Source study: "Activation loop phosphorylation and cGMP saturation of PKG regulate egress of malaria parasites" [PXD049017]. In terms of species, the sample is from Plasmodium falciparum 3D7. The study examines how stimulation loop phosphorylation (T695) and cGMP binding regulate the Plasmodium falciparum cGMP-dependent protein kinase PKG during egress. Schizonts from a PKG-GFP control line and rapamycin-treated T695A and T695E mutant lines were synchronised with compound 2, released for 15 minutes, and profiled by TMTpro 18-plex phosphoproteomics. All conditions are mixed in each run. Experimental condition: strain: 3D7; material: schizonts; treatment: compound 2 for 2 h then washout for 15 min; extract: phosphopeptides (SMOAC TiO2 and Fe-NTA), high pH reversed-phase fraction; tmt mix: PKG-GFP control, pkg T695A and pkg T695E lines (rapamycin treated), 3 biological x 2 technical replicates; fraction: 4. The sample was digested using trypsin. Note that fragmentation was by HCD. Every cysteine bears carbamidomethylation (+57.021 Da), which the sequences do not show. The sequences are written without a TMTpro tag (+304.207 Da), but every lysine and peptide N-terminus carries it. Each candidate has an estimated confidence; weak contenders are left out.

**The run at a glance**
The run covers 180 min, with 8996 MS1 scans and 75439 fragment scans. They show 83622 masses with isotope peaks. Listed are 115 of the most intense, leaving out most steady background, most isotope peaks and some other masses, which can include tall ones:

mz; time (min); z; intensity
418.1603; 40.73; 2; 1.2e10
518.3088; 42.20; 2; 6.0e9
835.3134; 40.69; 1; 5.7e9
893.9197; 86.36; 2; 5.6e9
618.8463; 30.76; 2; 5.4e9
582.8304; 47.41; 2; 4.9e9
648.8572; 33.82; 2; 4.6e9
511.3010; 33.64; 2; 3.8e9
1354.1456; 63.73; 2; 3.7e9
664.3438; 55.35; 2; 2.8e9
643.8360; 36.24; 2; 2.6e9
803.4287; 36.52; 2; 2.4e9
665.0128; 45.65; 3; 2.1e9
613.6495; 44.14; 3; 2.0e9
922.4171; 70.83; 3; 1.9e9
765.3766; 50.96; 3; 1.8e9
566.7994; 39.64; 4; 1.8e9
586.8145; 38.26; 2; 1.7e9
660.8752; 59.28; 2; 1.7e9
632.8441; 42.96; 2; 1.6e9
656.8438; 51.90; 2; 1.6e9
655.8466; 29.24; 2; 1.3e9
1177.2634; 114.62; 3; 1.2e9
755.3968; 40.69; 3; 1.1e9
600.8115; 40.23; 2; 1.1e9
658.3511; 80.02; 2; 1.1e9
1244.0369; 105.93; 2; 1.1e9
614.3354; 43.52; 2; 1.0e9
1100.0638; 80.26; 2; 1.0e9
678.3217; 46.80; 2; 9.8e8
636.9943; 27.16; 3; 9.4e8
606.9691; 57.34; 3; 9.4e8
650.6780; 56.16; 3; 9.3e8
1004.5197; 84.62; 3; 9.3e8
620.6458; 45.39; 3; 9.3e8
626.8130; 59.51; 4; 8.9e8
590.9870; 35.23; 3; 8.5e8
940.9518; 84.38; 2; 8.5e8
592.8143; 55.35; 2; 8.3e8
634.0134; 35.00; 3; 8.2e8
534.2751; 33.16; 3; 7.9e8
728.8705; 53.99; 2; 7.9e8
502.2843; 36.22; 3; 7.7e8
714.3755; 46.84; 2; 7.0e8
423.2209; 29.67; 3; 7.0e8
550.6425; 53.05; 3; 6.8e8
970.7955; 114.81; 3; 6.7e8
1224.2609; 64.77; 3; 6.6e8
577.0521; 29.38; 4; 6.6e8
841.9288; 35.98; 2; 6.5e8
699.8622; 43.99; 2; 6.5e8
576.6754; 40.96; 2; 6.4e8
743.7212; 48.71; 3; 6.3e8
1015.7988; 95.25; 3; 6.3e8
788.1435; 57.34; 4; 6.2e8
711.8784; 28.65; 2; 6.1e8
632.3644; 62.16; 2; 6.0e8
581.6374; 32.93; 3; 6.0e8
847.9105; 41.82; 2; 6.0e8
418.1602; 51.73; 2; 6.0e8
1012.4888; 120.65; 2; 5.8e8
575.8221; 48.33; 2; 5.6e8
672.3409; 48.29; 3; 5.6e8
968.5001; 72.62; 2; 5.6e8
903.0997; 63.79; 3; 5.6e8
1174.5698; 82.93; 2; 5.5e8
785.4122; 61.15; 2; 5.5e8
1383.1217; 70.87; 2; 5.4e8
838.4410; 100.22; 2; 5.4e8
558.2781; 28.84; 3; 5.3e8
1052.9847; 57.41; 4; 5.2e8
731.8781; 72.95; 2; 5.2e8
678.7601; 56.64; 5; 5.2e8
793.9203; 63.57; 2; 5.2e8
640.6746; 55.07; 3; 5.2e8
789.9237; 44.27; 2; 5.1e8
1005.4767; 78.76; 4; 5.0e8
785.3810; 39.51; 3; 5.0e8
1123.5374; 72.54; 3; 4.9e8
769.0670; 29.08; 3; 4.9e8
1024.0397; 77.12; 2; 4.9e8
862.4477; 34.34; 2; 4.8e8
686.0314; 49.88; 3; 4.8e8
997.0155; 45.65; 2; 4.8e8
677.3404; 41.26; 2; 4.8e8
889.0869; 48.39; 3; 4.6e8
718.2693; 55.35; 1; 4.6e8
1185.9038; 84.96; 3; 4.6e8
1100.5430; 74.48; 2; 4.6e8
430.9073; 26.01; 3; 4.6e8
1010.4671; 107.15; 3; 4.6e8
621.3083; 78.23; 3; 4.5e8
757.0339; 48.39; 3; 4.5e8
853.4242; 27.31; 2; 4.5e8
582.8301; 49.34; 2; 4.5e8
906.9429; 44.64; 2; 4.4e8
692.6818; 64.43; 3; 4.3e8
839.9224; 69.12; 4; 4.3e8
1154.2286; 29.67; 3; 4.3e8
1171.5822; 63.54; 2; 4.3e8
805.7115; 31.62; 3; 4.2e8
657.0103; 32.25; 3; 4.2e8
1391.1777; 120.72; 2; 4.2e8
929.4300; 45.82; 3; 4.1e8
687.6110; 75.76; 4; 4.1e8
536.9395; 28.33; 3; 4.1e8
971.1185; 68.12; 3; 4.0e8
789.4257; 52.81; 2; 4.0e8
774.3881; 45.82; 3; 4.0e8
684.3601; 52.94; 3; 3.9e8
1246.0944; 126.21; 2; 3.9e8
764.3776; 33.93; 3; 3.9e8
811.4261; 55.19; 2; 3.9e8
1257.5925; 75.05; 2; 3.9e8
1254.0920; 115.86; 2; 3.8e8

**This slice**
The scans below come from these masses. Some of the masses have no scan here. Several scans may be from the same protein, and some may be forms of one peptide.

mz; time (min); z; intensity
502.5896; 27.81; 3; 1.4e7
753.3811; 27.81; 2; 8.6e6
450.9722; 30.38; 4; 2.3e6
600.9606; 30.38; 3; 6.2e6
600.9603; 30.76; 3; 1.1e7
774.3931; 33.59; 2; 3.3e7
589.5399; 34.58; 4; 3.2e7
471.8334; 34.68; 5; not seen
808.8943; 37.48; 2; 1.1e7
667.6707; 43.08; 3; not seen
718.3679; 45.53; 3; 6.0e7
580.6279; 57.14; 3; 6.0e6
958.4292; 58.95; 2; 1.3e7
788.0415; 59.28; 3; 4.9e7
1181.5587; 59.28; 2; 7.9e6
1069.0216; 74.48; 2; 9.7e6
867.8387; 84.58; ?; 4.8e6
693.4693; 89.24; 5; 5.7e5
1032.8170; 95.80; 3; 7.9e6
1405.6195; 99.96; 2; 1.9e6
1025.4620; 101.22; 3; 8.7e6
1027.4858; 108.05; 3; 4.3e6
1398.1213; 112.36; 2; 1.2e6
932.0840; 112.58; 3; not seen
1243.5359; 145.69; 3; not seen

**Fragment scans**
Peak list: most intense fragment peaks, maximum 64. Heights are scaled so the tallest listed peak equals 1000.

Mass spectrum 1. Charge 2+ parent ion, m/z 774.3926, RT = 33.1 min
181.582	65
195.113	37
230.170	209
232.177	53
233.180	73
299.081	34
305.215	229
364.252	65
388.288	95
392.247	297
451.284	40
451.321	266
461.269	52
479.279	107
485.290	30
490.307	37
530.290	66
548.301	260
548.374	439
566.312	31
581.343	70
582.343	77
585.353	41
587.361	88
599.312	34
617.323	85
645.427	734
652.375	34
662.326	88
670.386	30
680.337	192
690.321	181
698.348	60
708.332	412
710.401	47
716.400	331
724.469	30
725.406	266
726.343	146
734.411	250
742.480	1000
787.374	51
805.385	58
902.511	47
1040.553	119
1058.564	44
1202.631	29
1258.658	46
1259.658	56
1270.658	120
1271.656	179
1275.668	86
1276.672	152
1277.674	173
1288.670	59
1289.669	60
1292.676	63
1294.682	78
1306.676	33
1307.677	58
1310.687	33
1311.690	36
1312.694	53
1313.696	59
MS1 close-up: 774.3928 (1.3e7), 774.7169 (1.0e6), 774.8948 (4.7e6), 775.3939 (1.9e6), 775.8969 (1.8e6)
Marked peaks:
int. PP	195.11
cleaved tag	305.22
a1	364.25
b1	392.25
a2	451.28
y1	451.32
b2-H2O	461.27
b2	479.28
b3-H3PO4	548.30
y2	548.37
y3	645.43
b4-H3PO4	708.33
y4-H2O	724.47
precursor-H3PO4^2+	725.41
y4	742.48
b5-H3PO4	805.39
y5	902.51
y7-H3PO4	1058.56
Proposed peptide: SSS[+79.9663]CPPPK - 0.98
From: Chloroquine resistance marker protein (PF3D7_1343800, C0H5G6)

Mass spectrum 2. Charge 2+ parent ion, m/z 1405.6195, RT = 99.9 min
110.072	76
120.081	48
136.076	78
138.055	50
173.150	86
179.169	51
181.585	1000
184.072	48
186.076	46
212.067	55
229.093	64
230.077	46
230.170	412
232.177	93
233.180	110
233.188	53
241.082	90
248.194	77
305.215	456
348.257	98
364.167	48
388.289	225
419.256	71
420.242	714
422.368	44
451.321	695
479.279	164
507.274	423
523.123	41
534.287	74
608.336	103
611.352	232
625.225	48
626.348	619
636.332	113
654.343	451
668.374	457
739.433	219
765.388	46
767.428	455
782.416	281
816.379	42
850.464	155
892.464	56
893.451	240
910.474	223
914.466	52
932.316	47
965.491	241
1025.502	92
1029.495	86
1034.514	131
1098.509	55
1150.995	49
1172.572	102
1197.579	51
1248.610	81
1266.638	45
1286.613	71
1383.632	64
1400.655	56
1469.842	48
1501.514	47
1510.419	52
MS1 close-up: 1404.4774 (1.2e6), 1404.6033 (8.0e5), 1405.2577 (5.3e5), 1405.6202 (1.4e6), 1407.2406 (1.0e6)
Marked peaks:
imm. F	120.08
int. NN	229.09
int. DN	230.08
cleaved tag	305.22
b1	420.24
y1	451.32
a2	479.28
b2	507.27
y2	611.35
a3	626.35
b3-H2O	636.33
b3	654.34
y3	668.37
a4	739.43
y4-NH3	765.39
b4	767.43
y4	782.42
b5-CH4SO	850.46
y5-NH3	893.45
y5	910.47
b5	914.47
b6-CH4SO	965.49
y6	1025.50
b6	1029.50
b7-H3PO4	1098.51
y7	1172.57
b8-H3PO4	1197.58
y8	1286.61
y9-NH3	1383.63
y9	1400.66
Proposed peptide: DSFLM[+15.9949]DS[+79.9663]VDNNFDQNGCK - 0.99
From: Mediator of RNA polymerase II transcription subunit 17, putative (PF3D7_0520200, Q8I3Q8)

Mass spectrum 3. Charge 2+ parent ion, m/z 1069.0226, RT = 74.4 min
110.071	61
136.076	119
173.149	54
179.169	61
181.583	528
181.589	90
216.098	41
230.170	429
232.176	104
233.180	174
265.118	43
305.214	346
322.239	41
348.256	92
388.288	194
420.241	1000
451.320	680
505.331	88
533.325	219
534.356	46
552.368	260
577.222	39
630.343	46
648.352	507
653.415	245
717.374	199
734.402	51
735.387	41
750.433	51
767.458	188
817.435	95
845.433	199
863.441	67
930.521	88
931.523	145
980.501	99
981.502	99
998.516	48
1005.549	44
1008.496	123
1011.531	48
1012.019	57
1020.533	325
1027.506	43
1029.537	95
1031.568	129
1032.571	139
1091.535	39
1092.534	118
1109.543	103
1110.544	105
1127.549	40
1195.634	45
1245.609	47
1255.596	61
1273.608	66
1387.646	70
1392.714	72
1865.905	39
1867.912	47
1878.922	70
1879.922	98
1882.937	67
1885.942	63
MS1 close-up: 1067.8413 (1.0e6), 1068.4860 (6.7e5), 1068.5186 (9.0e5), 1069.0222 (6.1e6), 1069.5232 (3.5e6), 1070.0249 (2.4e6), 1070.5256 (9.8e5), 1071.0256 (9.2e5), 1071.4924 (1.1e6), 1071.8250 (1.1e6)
Marked peaks:
imm. Y	136.08
int. NT	216.10
int. YT	265.12
cleaved tag	305.21
b1	420.24
y1	451.32
a2	505.33
b2	533.33
y2-H2O	534.36
y2	552.37
b3-H2O	630.34
b3	648.35
y3	653.42
b4-H3PO4	717.37
y4-NH3	750.43
y4	767.46
b5-H3PO4	845.43
y5	930.52
b6-H3PO4	1008.50
y6	1031.57
y6 13C	1032.57
b7-H3PO4	1109.54
b7-H3PO4 13C	1110.54
Proposed peptide: DIDS[+79.9663]QYTYNTTK - 0.85; or DIDSQYT[+79.9663]YNTTK - 0.10
The fragments leave the site open.
From: Mediator of RNA polymerase II transcription subunit 17, putative (PF3D7_0520200, Q8I3Q8)

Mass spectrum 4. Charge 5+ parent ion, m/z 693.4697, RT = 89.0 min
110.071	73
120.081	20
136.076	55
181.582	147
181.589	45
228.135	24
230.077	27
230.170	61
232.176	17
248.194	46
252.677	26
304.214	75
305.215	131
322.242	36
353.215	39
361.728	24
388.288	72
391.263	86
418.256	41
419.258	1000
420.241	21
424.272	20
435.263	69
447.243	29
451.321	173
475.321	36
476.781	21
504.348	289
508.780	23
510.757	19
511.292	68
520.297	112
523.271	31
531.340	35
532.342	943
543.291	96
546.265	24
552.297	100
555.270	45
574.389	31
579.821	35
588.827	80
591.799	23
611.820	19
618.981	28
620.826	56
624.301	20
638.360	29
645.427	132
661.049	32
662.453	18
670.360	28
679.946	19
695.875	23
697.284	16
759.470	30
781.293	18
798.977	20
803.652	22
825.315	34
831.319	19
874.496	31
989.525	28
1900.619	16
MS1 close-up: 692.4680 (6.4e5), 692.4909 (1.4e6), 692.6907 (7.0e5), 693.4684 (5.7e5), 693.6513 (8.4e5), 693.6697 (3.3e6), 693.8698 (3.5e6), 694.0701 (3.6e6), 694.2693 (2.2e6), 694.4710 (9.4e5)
Marked peaks: none made
Proposed peptide: no peptide assigned

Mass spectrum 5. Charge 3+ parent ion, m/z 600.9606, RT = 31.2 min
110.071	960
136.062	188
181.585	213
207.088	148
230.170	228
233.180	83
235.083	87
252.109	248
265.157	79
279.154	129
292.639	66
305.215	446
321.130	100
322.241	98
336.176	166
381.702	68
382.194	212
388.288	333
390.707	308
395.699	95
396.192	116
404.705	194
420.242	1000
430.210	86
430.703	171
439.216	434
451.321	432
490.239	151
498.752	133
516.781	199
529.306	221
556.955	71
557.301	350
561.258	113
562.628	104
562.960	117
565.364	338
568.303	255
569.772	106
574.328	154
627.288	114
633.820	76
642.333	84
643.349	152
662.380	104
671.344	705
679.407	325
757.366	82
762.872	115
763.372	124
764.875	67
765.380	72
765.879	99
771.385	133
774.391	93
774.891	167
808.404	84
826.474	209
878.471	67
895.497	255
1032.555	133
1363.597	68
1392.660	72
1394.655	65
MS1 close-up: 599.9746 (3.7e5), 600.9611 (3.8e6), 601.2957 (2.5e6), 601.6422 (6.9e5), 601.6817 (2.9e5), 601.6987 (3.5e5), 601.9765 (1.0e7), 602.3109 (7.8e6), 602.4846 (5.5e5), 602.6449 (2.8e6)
Marked peaks:
imm. H	110.07
int. HN	252.11
b2^2+	279.15
cleaved tag	305.22
b3^2+	336.18
b4-H2O^2+	395.70
b4-NH3^2+	396.19
b4^2+	404.71
b1	420.24
b5-H3PO4^2+	439.22
y1	451.32
y6-H3PO4^2+	516.78
a2	529.31
b2	557.30
y2	565.36
precursor-H3PO4^3+	568.30
b7-H3PO4^2+	569.77
y8-H3PO4^2+	642.33
a3	643.35
y3-NH3	662.38
b3	671.34
y3	679.41
b4	808.40
y4	826.47
y5-H3PO4	895.50
y6-H3PO4	1032.56
Proposed peptide: DHNHS[+79.9663]FNNK - 0.99
From: Chloroquine resistance marker protein (PF3D7_1343800, C0H5G6)

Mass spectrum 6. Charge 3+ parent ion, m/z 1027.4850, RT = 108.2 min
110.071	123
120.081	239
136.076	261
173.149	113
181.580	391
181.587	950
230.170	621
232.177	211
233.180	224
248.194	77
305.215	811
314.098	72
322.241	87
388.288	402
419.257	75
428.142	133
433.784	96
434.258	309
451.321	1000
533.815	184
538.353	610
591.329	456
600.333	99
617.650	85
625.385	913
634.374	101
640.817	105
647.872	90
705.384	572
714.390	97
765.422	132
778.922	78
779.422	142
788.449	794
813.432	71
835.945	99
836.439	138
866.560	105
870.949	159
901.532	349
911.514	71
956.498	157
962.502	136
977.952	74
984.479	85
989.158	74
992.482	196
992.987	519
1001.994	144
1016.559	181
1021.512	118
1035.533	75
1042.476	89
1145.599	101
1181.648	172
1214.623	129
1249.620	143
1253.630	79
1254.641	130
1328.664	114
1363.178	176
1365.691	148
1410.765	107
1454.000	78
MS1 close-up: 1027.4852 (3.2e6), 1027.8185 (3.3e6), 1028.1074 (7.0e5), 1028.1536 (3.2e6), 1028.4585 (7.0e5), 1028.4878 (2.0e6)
Marked peaks:
imm. F	120.08
imm. Y	136.08
cleaved tag	305.22
b2^2+	433.78
b1	434.26
y1	451.32
b4-H3PO4^2+	533.82
y2	538.35
b5-H3PO4^2+	591.33
y3	625.39
b6-H3PO4^2+	647.87
b7-H3PO4^2+	705.38
b8-H3PO4^2+	778.92
b8-H3PO4^2+ 13C	779.42
y4	788.45
b9-H3PO4^2+	835.95
b2	866.56
y5	901.53
y6	1016.56
y7	1145.60
b5-H3PO4	1181.65
y8-H3PO4	1214.62
y9-H3PO4	1328.66
Proposed peptide: EKMS[+79.9663]DIDFNS[+79.9663]EDIYSSK - 0.99
From: Chloroquine resistance marker protein (PF3D7_1343800, C0H5G6)

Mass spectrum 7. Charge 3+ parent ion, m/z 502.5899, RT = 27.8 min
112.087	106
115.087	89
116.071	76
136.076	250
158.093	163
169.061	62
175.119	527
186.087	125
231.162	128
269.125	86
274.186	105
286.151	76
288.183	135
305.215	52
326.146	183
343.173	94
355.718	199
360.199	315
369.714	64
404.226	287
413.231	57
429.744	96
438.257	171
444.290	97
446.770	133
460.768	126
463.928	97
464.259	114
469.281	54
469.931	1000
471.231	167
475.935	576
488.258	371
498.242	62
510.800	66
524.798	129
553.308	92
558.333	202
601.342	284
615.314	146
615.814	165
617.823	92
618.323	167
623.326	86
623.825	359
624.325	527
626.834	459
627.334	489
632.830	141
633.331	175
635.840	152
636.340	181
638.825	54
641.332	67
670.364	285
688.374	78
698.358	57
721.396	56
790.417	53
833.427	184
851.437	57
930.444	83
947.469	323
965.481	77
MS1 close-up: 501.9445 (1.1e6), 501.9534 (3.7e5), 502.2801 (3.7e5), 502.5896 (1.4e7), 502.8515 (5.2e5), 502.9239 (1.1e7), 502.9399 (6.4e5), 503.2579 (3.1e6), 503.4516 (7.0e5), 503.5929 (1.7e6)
Marked peaks:
imm. R-NH3	112.09
imm. Y	136.08
y1-NH3	158.09
y1	175.12
int. QG	186.09
b1^2+	231.16
y2-NH3	286.15
b2^2+	288.18
cleaved tag	305.22
y3-NH3	343.17
y3	360.20
b3^2+	369.71
b4-H3PO4^2+	404.23
b5-H3PO4^2+	460.77
precursor-H3PO4^3+	469.93
y4-NH3	471.23
y4	488.26
b6-H3PO4^2+	524.80
b7-H3PO4^2+	553.31
b2-NH3	558.33
y5	601.34
y6-H3PO4	670.36
b3-NH3	721.40
y7-H3PO4	833.43
y8-H3PO4	947.47
Proposed peptide: RNYS[+79.9663]LQGQR - 0.99
From: Chloroquine resistance marker protein (PF3D7_1343800, C0H5G6)

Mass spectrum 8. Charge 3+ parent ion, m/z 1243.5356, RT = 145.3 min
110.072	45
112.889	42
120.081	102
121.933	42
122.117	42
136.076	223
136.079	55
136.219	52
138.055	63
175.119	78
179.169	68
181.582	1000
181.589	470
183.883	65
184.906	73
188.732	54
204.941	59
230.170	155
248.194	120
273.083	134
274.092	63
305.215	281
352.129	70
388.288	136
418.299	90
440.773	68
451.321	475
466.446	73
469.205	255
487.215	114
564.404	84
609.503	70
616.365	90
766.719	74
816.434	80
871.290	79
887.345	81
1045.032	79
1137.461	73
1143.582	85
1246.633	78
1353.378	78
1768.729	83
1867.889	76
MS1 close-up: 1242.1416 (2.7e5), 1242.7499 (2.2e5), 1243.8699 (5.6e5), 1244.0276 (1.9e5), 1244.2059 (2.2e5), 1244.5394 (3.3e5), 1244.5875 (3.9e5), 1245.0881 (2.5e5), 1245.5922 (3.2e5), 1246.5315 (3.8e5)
Marked peaks: none made
Proposed peptide: none found

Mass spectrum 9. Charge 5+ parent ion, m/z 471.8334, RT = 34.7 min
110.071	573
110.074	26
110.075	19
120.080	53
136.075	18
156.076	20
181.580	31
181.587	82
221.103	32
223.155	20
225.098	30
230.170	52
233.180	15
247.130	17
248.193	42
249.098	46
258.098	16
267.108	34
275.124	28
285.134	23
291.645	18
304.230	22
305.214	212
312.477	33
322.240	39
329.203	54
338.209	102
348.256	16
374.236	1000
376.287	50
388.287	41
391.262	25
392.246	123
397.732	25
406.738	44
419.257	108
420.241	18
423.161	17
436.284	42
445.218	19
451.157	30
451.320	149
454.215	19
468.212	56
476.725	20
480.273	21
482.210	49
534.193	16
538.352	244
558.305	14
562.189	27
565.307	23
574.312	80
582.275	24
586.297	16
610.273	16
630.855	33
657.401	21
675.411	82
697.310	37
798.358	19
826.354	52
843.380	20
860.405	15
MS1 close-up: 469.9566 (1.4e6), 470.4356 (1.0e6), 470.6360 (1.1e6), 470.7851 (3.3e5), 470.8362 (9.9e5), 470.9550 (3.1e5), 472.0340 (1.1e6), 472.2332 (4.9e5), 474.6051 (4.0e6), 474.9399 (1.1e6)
Marked peaks:
imm. H	110.07
imm. F	120.08
cleaved tag	305.21
y3-H2O^2+	329.20
y3^2+	338.21
a1	391.26
y4-H2O^2+	397.73
y4^2+	406.74
b1	419.26
y1	451.32
y5^2+	480.27
y2	538.35
y7-H2O^2+	565.31
y7^2+	574.31
y8^2+	630.86
y3-H2O	657.40
y3	675.41
b5-H3PO4	860.41
Proposed peptide: NQS[+79.9663]DEHISTFHHSK - 0.95
From: Chloroquine resistance marker protein (PF3D7_1343800, C0H5G6)

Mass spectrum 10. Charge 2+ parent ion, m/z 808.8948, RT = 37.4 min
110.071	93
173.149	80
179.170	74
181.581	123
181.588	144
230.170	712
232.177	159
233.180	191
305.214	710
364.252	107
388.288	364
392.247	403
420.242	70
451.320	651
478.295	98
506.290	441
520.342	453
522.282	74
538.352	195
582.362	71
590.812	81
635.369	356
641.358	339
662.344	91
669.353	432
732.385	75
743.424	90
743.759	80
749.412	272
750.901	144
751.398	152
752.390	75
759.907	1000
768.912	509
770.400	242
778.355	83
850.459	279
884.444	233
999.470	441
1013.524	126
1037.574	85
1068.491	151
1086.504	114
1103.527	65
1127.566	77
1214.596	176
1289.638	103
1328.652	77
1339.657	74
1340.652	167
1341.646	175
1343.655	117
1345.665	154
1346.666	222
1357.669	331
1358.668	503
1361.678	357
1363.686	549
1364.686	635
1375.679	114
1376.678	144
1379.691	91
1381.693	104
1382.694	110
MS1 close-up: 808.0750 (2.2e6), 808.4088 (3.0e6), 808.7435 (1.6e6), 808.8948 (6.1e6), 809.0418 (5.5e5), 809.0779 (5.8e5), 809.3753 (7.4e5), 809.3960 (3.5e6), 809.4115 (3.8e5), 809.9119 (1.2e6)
Marked peaks:
cleaved tag	305.21
a1	364.25
b1	392.25
y1	451.32
a2	478.30
b2	506.29
y2-H3PO4	520.34
y3-H3PO4	635.37
a3	641.36
b3	669.35
y4-H3PO4	749.41
b4-H2O	752.39
precursor-H3PO4^2+	759.91
b4	770.40
y5-H3PO4	850.46
b5	884.44
b6	999.47
y6-H3PO4	1013.52
b7-H3PO4	1068.49
y7-H3PO4	1127.57
Proposed peptide: SNYTNDS[+79.9663]K - 0.99
From: Chloroquine resistance marker protein (PF3D7_1343800, C0H5G6)

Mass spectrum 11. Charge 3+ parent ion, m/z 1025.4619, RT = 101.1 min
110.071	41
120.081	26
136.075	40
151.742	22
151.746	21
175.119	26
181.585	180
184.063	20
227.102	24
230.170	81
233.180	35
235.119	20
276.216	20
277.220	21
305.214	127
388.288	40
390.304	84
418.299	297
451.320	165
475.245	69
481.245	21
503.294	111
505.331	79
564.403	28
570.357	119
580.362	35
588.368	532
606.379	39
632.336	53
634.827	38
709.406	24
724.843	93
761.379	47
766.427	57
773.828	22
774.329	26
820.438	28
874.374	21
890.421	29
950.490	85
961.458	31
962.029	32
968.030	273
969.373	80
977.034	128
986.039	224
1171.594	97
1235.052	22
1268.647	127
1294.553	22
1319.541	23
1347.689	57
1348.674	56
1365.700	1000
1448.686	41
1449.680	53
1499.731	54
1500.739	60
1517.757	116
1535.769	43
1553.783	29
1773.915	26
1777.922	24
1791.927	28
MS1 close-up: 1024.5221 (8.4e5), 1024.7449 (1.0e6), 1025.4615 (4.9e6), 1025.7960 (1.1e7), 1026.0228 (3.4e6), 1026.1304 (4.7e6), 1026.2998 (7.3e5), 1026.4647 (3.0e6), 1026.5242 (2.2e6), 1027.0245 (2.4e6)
Marked peaks: none made
Proposed peptide: unassigned

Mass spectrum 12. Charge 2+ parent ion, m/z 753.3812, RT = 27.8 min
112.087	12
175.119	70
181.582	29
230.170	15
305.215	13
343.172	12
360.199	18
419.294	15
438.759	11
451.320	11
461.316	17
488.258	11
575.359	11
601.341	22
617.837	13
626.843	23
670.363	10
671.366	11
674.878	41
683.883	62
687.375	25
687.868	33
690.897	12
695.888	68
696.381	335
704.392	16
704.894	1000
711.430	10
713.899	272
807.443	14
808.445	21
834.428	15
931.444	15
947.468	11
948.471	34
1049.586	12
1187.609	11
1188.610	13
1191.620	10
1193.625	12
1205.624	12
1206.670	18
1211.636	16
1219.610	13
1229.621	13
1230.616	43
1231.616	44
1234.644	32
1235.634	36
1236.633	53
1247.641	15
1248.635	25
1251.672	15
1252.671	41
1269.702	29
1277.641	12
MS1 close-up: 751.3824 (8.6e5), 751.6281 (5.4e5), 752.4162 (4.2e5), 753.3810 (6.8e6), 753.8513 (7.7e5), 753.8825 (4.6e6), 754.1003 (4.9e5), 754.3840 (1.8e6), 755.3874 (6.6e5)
Same neutral mass as scan 7, in a different charge state and at about the same time. Shared peaks include scan 7's y1, y3, y4 and y5.
Marked peaks:
imm. R-NH3	112.09
y1	175.12
cleaved tag	305.22
y3-NH3	343.17
y3	360.20
b1	461.32
y4	488.26
b2	575.36
y5	601.34
y6-H3PO4	670.36
precursor-H3PO4^2+	704.39
b4-H3PO4	807.44
y8-H3PO4	947.47
Proposed peptide: RNYS[+79.9663]LQGQR - 0.90
From: Chloroquine resistance marker protein (PF3D7_1343800, C0H5G6)

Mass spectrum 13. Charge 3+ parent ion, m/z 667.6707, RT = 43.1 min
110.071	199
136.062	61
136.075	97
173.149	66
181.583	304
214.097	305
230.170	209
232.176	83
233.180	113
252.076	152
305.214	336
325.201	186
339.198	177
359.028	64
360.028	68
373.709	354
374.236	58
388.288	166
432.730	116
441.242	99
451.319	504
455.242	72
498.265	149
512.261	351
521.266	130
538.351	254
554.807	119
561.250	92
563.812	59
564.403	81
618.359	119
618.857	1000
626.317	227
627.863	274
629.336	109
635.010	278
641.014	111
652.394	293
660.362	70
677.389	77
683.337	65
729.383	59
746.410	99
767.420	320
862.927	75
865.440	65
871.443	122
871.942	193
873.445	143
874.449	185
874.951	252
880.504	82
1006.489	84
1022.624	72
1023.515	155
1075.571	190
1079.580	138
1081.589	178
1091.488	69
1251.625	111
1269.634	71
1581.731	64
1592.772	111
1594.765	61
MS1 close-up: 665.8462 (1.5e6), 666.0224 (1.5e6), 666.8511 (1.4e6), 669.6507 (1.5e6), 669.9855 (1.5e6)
Marked peaks:
imm. Y	136.08
cleaved tag	305.21
b3^2+	339.20
b4-H3PO4^2+	373.71
y1	451.32
b5-H3PO4^2+	455.24
b6-H3PO4^2+	512.26
y2	538.35
b6^2+	561.25
b8-H3PO4^2+	626.32
precursor-H3PO4^3+	635.01
y3	652.39
b3-NH3	660.36
b3	677.39
b9-H3PO4^2+	683.34
b4-H3PO4	746.41
y4	767.42
y5	880.50
b6-H3PO4	1023.52
b8-H3PO4	1251.63
Proposed peptide: RSES[+79.9663]YNIDNSK - 0.99
From: Chloroquine resistance marker protein (PF3D7_1343800, C0H5G6)

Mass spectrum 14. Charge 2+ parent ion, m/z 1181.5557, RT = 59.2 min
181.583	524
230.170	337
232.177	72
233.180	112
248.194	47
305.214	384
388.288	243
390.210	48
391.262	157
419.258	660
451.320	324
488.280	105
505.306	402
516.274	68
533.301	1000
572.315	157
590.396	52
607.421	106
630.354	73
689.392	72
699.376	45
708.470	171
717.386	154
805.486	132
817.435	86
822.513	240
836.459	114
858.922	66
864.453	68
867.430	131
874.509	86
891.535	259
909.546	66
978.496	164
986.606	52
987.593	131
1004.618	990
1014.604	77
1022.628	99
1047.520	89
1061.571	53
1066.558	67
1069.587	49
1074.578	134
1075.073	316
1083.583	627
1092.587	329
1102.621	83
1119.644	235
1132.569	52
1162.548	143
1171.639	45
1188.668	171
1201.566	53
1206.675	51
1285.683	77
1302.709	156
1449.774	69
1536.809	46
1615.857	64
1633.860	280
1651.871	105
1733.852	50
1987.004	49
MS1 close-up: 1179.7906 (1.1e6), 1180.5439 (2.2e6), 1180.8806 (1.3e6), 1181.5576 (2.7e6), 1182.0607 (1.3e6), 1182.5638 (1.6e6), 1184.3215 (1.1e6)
Marked peaks:
cleaved tag	305.21
a1	391.26
b1	419.26
y1	451.32
a2	505.31
b2-NH3	516.27
b2	533.30
y2-NH3	590.40
y2	607.42
b3	630.35
a4	689.39
b4-H2O	699.38
y3	708.47
b4	717.39
y4-NH3	805.49
y4	822.51
a5	836.46
b5	864.45
y5-H3PO4	891.54
b6	978.50
y6-H3PO4	1004.62
b7-H3PO4	1047.52
y7-H3PO4	1119.64
precursor-H3PO4^2+	1132.57
b8-H3PO4	1162.55
Proposed peptide: NNPSFNS[+79.9663]DIS[+79.9663]NTRK - 0.99
From: Chloroquine resistance marker protein (PF3D7_1343800, C0H5G6)

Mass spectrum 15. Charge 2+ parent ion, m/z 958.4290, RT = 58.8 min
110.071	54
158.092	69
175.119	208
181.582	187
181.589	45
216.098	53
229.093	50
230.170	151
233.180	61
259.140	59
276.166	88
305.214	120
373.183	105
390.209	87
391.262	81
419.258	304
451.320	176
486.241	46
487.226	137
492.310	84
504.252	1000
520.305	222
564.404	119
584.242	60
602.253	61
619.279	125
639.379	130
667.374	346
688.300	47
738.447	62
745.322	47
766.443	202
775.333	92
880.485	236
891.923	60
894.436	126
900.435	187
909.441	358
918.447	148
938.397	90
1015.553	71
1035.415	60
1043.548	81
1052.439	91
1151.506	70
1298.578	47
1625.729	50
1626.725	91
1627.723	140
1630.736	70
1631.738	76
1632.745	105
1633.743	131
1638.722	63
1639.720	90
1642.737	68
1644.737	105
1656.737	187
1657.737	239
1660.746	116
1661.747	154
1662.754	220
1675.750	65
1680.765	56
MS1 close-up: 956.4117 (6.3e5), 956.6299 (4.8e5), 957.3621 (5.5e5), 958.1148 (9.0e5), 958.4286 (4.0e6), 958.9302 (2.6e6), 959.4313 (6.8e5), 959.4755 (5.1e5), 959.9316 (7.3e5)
Marked peaks:
y1-NH3	158.09
y1	175.12
int. NT	216.10
int. NN	229.09
y2-NH3	259.14
y2	276.17
cleaved tag	305.21
y3-NH3	373.18
y3	390.21
a1	391.26
b1	419.26
y4-H2O	486.24
y4-NH3	487.23
a2	492.31
y4	504.25
b2	520.31
y5-NH3	602.25
y5	619.28
a3	639.38
b3	667.37
y6-H3PO4	688.30
a4	738.45
b4	766.44
y7-H3PO4	775.33
b5	880.49
precursor-H3PO4^2+	909.44
y8-H3PO4	938.40
a6	1015.55
b6	1043.55
y9-H3PO4	1052.44
y10-H3PO4	1151.51
y11-H3PO4	1298.58
Proposed peptide: NTFVNYSS[+79.9663]DNNTR - 0.90; or NTFVNYS[+79.9663]SDNNTR - 0.05
The fragments leave the site open.
From: Chloroquine resistance marker protein (PF3D7_1343800, C0H5G6)

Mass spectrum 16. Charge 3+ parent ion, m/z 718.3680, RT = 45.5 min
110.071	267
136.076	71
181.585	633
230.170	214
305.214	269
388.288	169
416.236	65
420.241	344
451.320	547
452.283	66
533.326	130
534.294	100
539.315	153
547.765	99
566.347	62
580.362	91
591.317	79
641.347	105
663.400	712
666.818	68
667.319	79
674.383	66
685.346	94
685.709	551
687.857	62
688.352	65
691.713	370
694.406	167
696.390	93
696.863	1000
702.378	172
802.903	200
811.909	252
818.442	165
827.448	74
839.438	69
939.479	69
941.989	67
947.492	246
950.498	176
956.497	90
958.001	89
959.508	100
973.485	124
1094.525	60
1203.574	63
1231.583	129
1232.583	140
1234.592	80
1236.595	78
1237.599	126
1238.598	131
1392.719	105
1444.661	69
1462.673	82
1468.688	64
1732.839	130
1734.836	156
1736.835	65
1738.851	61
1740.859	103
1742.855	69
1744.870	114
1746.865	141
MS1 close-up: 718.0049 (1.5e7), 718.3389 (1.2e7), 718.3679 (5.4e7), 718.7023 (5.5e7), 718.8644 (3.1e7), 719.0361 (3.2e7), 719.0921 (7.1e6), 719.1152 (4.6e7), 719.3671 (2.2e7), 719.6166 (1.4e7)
Marked peaks:
imm. Y	136.08
cleaved tag	305.21
b1	420.24
y1	451.32
b2	533.33
b6^2+	534.29
y2	566.35
b7^2+	591.32
y3	663.40
precursor-H3PO4^3+	685.71
b3	696.39
b9-H3PO4^2+	696.86
b11-H3PO4^2+	802.90
y11-H3PO4^2+	818.44
b9-H3PO4	1392.72
Proposed peptide: DIYTNRNQT[+79.9663]PDK - 0.99
From: Chloroquine resistance marker protein (PF3D7_1343800, C0H5G6)

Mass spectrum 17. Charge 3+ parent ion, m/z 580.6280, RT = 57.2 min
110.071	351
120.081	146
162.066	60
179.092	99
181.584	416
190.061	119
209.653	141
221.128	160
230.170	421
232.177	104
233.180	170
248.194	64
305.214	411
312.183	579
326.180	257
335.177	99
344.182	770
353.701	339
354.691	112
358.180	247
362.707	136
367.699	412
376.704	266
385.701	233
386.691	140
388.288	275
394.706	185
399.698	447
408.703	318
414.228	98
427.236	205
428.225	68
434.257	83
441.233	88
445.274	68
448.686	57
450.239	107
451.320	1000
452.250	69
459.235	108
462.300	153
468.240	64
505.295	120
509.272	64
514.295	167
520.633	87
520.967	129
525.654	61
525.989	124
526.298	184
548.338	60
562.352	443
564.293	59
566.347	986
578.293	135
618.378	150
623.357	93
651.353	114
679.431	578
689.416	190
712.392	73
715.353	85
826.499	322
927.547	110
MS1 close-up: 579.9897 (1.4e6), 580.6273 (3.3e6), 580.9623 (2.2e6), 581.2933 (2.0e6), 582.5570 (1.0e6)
Marked peaks:
imm. H	110.07
imm. F	120.08
cleaved tag	305.21
b4-H3PO4^2+	358.18
b5-H3PO4^2+	408.70
b2-CH4SO	445.27
b5-H2O^2+	448.69
y1	451.32
b1	452.25
b2	509.27
y2-H2O	548.34
y2	566.35
b3-H3PO4	578.29
y3	679.43
b4-H3PO4	715.35
y4	826.50
y5	927.55
Proposed peptide: M[+15.9949]GS[+79.9663]HTFIDK - 0.99
From: Chloroquine resistance marker protein (PF3D7_1343800, C0H5G6)

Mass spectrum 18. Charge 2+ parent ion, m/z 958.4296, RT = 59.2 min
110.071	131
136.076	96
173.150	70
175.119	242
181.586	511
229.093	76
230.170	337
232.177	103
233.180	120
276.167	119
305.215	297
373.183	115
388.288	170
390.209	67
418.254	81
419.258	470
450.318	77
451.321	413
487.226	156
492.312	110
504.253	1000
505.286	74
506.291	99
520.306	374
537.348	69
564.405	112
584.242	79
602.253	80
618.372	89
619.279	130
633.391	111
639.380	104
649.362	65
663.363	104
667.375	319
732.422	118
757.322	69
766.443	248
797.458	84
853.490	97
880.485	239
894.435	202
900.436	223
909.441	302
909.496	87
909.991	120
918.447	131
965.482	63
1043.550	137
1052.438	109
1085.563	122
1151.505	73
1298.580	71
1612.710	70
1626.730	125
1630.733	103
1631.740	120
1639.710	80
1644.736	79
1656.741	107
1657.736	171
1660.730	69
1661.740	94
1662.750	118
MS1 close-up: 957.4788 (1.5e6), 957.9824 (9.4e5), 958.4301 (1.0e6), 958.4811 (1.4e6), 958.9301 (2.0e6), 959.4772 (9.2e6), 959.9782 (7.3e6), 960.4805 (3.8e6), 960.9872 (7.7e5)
The same precursor as scan 15 and at about the same time. Recurring here: that scan's b4, b5, b6, y1, y2, y3, y4 and y5.
Marked peaks:
imm. Y	136.08
y1	175.12
int. NN	229.09
y2	276.17
cleaved tag	305.22
y3-NH3	373.18
y3	390.21
b1	419.26
y4-NH3	487.23
a2	492.31
y4	504.25
b2	520.31
y5-NH3	602.25
y5	619.28
a3	639.38
b3-H2O	649.36
b3	667.38
b4	766.44
b5	880.49
precursor-H3PO4^2+	909.44
b6	1043.55
y9-H3PO4	1052.44
y10-H3PO4	1151.51
y11-H3PO4	1298.58
Proposed peptide: NTFVNYSS[+79.9663]DNNTR - 0.70; or NTFVNYS[+79.9663]SDNNTR - 0.25
The fragments leave the site open.
From: Chloroquine resistance marker protein (PF3D7_1343800, C0H5G6)

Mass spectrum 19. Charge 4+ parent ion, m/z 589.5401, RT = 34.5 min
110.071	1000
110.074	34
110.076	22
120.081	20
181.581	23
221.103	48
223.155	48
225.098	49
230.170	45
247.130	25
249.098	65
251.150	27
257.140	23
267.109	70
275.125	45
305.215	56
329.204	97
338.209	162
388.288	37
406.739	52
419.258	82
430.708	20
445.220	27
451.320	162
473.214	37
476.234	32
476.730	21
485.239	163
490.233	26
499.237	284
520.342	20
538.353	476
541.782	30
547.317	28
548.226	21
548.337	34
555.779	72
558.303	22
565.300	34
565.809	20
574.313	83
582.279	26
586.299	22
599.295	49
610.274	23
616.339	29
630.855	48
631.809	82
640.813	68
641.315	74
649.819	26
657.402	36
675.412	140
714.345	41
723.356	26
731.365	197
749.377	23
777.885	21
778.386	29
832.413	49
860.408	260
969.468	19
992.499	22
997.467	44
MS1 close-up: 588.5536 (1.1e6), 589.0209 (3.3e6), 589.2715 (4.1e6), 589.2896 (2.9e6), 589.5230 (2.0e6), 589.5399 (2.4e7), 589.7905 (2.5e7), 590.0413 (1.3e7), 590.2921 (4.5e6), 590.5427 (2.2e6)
Same neutral mass as scan 9, at another charge and at about the same time. Shared peaks include scan 9's b1, y1, y2, y3, y3^2+, y4^2+, y7^2+ and y8^2+.
Marked peaks:
imm. H	110.07
imm. F	120.08
int. HI-CO	223.16
int. HS	225.10
int. HH-CO	247.13
int. EH-H2O	249.10
int. HI	251.15
int. EH	267.11
int. HH	275.13
cleaved tag	305.22
y3-H2O^2+	329.20
y3^2+	338.21
y4^2+	406.74
b1	419.26
y1	451.32
int. STFH	473.21
b6-H3PO4^2+	499.24
y2-H2O	520.34
y2	538.35
b2	547.32
b6^2+	548.23
b7-H3PO4^2+	555.78
y7^2+	574.31
b8-H3PO4^2+	599.30
b3-H3PO4	616.34
y8^2+	630.86
b9-H3PO4^2+	649.82
y3-H2O	657.40
y3	675.41
b10-H3PO4^2+	723.36
b4-H3PO4	731.37
b5-H3PO4	860.41
b6-H3PO4	997.47
Proposed peptide: NQS[+79.9663]DEHISTFHHSK - 0.99
From: Chloroquine resistance marker protein (PF3D7_1343800, C0H5G6)

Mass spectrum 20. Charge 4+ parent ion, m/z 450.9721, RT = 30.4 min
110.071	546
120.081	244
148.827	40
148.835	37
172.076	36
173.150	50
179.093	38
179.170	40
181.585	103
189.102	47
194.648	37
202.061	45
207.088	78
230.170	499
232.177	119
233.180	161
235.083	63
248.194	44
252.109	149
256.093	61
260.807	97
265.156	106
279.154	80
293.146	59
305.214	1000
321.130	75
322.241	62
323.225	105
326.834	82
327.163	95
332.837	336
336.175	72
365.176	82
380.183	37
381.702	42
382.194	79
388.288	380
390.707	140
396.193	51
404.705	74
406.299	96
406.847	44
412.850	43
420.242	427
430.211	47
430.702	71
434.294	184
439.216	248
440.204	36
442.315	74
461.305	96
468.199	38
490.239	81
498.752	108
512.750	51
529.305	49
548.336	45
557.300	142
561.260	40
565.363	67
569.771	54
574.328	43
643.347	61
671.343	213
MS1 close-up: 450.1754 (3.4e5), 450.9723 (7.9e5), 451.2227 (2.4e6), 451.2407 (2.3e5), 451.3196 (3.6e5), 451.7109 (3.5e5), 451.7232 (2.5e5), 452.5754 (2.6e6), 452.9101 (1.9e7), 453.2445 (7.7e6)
The same neutral mass as scan 5, at another charge. The peaks in common include scan 5's b1, b2, b2^2+, b3, b3^2+, b4^2+ and y2.
Marked peaks:
imm. H	110.07
imm. F	120.08
b2^2+	279.15
cleaved tag	305.21
b3^2+	336.18
b4-NH3^2+	396.19
b4^2+	404.71
b1	420.24
y1-NH3	434.29
b5-H3PO4^2+	439.22
b6-H3PO4^2+	512.75
a2	529.31
y2-NH3	548.34
b2	557.30
y2	565.36
b7-H3PO4^2+	569.77
a3	643.35
b3	671.34
Proposed peptide: DHNHS[+79.9663]FNNK - 0.99
From: Chloroquine resistance marker protein (PF3D7_1343800, C0H5G6)

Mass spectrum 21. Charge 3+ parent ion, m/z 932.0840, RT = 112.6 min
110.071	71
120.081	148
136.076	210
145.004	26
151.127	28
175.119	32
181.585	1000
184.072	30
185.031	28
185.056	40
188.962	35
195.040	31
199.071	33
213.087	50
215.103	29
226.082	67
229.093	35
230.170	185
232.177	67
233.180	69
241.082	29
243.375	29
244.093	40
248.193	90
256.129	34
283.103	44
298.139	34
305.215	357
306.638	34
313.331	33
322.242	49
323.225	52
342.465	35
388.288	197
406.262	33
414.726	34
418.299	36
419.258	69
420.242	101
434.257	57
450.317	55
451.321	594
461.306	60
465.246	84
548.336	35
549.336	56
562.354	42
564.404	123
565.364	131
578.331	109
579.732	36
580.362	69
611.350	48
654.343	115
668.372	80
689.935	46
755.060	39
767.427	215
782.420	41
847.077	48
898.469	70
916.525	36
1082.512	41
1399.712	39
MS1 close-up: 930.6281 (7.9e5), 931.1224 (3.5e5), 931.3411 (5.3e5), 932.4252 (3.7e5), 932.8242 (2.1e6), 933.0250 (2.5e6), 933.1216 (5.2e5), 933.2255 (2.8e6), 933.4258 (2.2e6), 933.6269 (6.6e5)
Relative to scan 2, the neutral mass is about 15.99 Da lighter. The peaks in common include that scan's b1, b3, b4, y1, y2, y3 and y4. Moved by the same mass: that scan's b5 to 898.47.
Marked peaks:
imm. F	120.08
cleaved tag	305.22
b1	420.24
y1	451.32
y2	611.35
b3	654.34
y3	668.37
b4	767.43
y4	782.42
b5	898.47
b7-H3PO4	1082.51
Proposed peptide: DSFLMDS[+79.9663]VDNNFDQNGCK - 0.99
From: Mediator of RNA polymerase II transcription subunit 17, putative (PF3D7_0520200, Q8I3Q8)

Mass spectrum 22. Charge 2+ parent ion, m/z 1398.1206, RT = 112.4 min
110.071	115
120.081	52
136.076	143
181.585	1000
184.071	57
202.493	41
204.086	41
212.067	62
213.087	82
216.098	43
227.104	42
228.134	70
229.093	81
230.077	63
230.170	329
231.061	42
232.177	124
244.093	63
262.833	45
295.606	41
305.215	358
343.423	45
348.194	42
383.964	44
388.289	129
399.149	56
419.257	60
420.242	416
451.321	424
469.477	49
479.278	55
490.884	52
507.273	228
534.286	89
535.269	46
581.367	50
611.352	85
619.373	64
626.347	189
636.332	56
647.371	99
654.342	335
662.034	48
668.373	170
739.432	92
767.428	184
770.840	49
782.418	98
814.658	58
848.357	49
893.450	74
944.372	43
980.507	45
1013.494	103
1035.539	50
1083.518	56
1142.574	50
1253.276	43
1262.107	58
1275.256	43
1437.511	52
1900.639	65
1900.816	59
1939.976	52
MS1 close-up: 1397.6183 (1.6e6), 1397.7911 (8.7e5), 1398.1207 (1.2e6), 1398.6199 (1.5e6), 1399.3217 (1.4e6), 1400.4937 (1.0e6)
Marked peaks:
imm. F	120.08
cleaved tag	305.22
int. SFL	348.19
b1	420.24
y1	451.32
a2	479.28
b2	507.27
y2	611.35
a3	626.35
b3-H2O	636.33
b3	654.34
y3	668.37
a4	739.43
b4	767.43
y4	782.42
y5-NH3	893.45
b6	1013.49
Proposed peptide: DSFLMDS[+79.9663]VDNNFDQNGCK selected as M+1 - 0.90
From: Mediator of RNA polymerase II transcription subunit 17, putative (PF3D7_0520200, Q8I3Q8)

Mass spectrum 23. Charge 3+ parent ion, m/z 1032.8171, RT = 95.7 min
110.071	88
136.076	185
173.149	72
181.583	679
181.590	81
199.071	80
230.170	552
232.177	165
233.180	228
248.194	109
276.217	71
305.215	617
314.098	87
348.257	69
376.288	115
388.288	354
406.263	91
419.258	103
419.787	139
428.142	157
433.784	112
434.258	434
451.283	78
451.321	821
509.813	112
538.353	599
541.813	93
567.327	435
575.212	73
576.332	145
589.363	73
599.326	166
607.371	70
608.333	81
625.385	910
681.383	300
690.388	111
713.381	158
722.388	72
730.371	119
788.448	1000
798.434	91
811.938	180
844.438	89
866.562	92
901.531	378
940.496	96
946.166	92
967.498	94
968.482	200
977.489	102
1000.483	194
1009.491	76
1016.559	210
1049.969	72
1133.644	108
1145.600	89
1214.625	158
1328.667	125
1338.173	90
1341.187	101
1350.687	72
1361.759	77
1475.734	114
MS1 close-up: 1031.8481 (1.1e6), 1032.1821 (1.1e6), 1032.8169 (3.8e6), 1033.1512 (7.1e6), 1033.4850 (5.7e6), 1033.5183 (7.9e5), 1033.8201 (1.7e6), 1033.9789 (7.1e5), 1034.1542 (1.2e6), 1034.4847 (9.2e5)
Compared with scan 6, this peptide measures about 16.00 Da heavier. Shared peaks include that scan's b2^2+, y1, y2, y3, y4, y5, y6 and y7.
Marked peaks:
imm. Y	136.08
cleaved tag	305.22
a1	406.26
b2^2+	433.78
b1	434.26
y1	451.32
y2	538.35
b4-H3PO4^2+	541.81
b5-H3PO4^2+	599.33
y3-H2O	607.37
y3	625.39
b7-H3PO4^2+	713.38
y4	788.45
b2	866.56
y5	901.53
y6	1016.56
y7	1145.60
y8-H3PO4	1214.63
y9-H3PO4	1328.67
y10-H3PO4	1475.73
Proposed peptide: EKM[+15.9949]S[+79.9663]DIDFNS[+79.9663]EDIYSSK - 0.99
From: Chloroquine resistance marker protein (PF3D7_1343800, C0H5G6)

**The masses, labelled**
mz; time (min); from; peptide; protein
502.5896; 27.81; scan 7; RNYS[+79.9663]LQGQR; Chloroquine resistance marker protein (C0H5G6)
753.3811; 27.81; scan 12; RNYS[+79.9663]LQGQR; Chloroquine resistance marker protein (C0H5G6)
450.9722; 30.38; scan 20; DHNHS[+79.9663]FNNK; Chloroquine resistance marker protein (C0H5G6)
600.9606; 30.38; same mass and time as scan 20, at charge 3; DHNHS[+79.9663]FNNK; Chloroquine resistance marker protein (C0H5G6)
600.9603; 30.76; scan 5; DHNHS[+79.9663]FNNK; Chloroquine resistance marker protein (C0H5G6)
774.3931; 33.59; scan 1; SSS[+79.9663]CPPPK; Chloroquine resistance marker protein (C0H5G6)
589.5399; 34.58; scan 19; NQS[+79.9663]DEHISTFHHSK; Chloroquine resistance marker protein (C0H5G6)
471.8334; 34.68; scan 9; NQS[+79.9663]DEHISTFHHSK; Chloroquine resistance marker protein (C0H5G6)
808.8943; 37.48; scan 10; SNYTNDS[+79.9663]K; Chloroquine resistance marker protein (C0H5G6)
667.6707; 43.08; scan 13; RSES[+79.9663]YNIDNSK; Chloroquine resistance marker protein (C0H5G6)
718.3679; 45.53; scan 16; DIYTNRNQT[+79.9663]PDK; Chloroquine resistance marker protein (C0H5G6)
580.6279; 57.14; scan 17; M[+15.9949]GS[+79.9663]HTFIDK; Chloroquine resistance marker protein (C0H5G6)
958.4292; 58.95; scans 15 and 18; NTFVNYSS[+79.9663]DNNTR (site uncertain); Chloroquine resistance marker protein (C0H5G6)
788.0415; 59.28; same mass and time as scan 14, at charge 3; NNPSFNS[+79.9663]DIS[+79.9663]NTRK; Chloroquine resistance marker protein (C0H5G6)
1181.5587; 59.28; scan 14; NNPSFNS[+79.9663]DIS[+79.9663]NTRK; Chloroquine resistance marker protein (C0H5G6)
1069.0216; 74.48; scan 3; DIDS[+79.9663]QYTYNTTK (site uncertain); Mediator of RNA polymerase II transcription subunit 17, putative (Q8I3Q8)
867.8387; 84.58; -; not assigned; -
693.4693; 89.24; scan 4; not assigned; -
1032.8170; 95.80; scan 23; EKM[+15.9949]S[+79.9663]DIDFNS[+79.9663]EDIYSSK; Chloroquine resistance marker protein (C0H5G6)
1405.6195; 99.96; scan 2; DSFLM[+15.9949]DS[+79.9663]VDNNFDQNGCK; Mediator of RNA polymerase II transcription subunit 17, putative (Q8I3Q8)
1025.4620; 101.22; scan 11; not assigned; -
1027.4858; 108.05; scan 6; EKMS[+79.9663]DIDFNS[+79.9663]EDIYSSK; Chloroquine resistance marker protein (C0H5G6)
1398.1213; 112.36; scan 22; DSFLMDS[+79.9663]VDNNFDQNGCK selected as M+1; Mediator of RNA polymerase II transcription subunit 17, putative (Q8I3Q8)
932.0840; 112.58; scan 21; DSFLMDS[+79.9663]VDNNFDQNGCK; Mediator of RNA polymerase II transcription subunit 17, putative (Q8I3Q8)
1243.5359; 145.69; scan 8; not assigned; -

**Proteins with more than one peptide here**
- Scans 1, 5, 6, 7, 9, 10, 12, 13, 14, 15, 16, 17, 18, 19, 20 and 23: 11 peptides of Chloroquine resistance marker protein (PF3D7_1343800, C0H5G6). These scans cover residues 254-261, 494-502, 520-528, 537-550, 608-624, 663-676, 1400-1410, 1461-1472, 1644-1651, 1977-1985 and 2037-2049 of its 7594 residues.
- Scans 2, 3, 21 and 22: 2 peptides of Mediator of RNA polymerase II transcription subunit 17, putative (PF3D7_0520200, Q8I3Q8). These scans cover residues 318-335 and 560-571 of its 697 residues.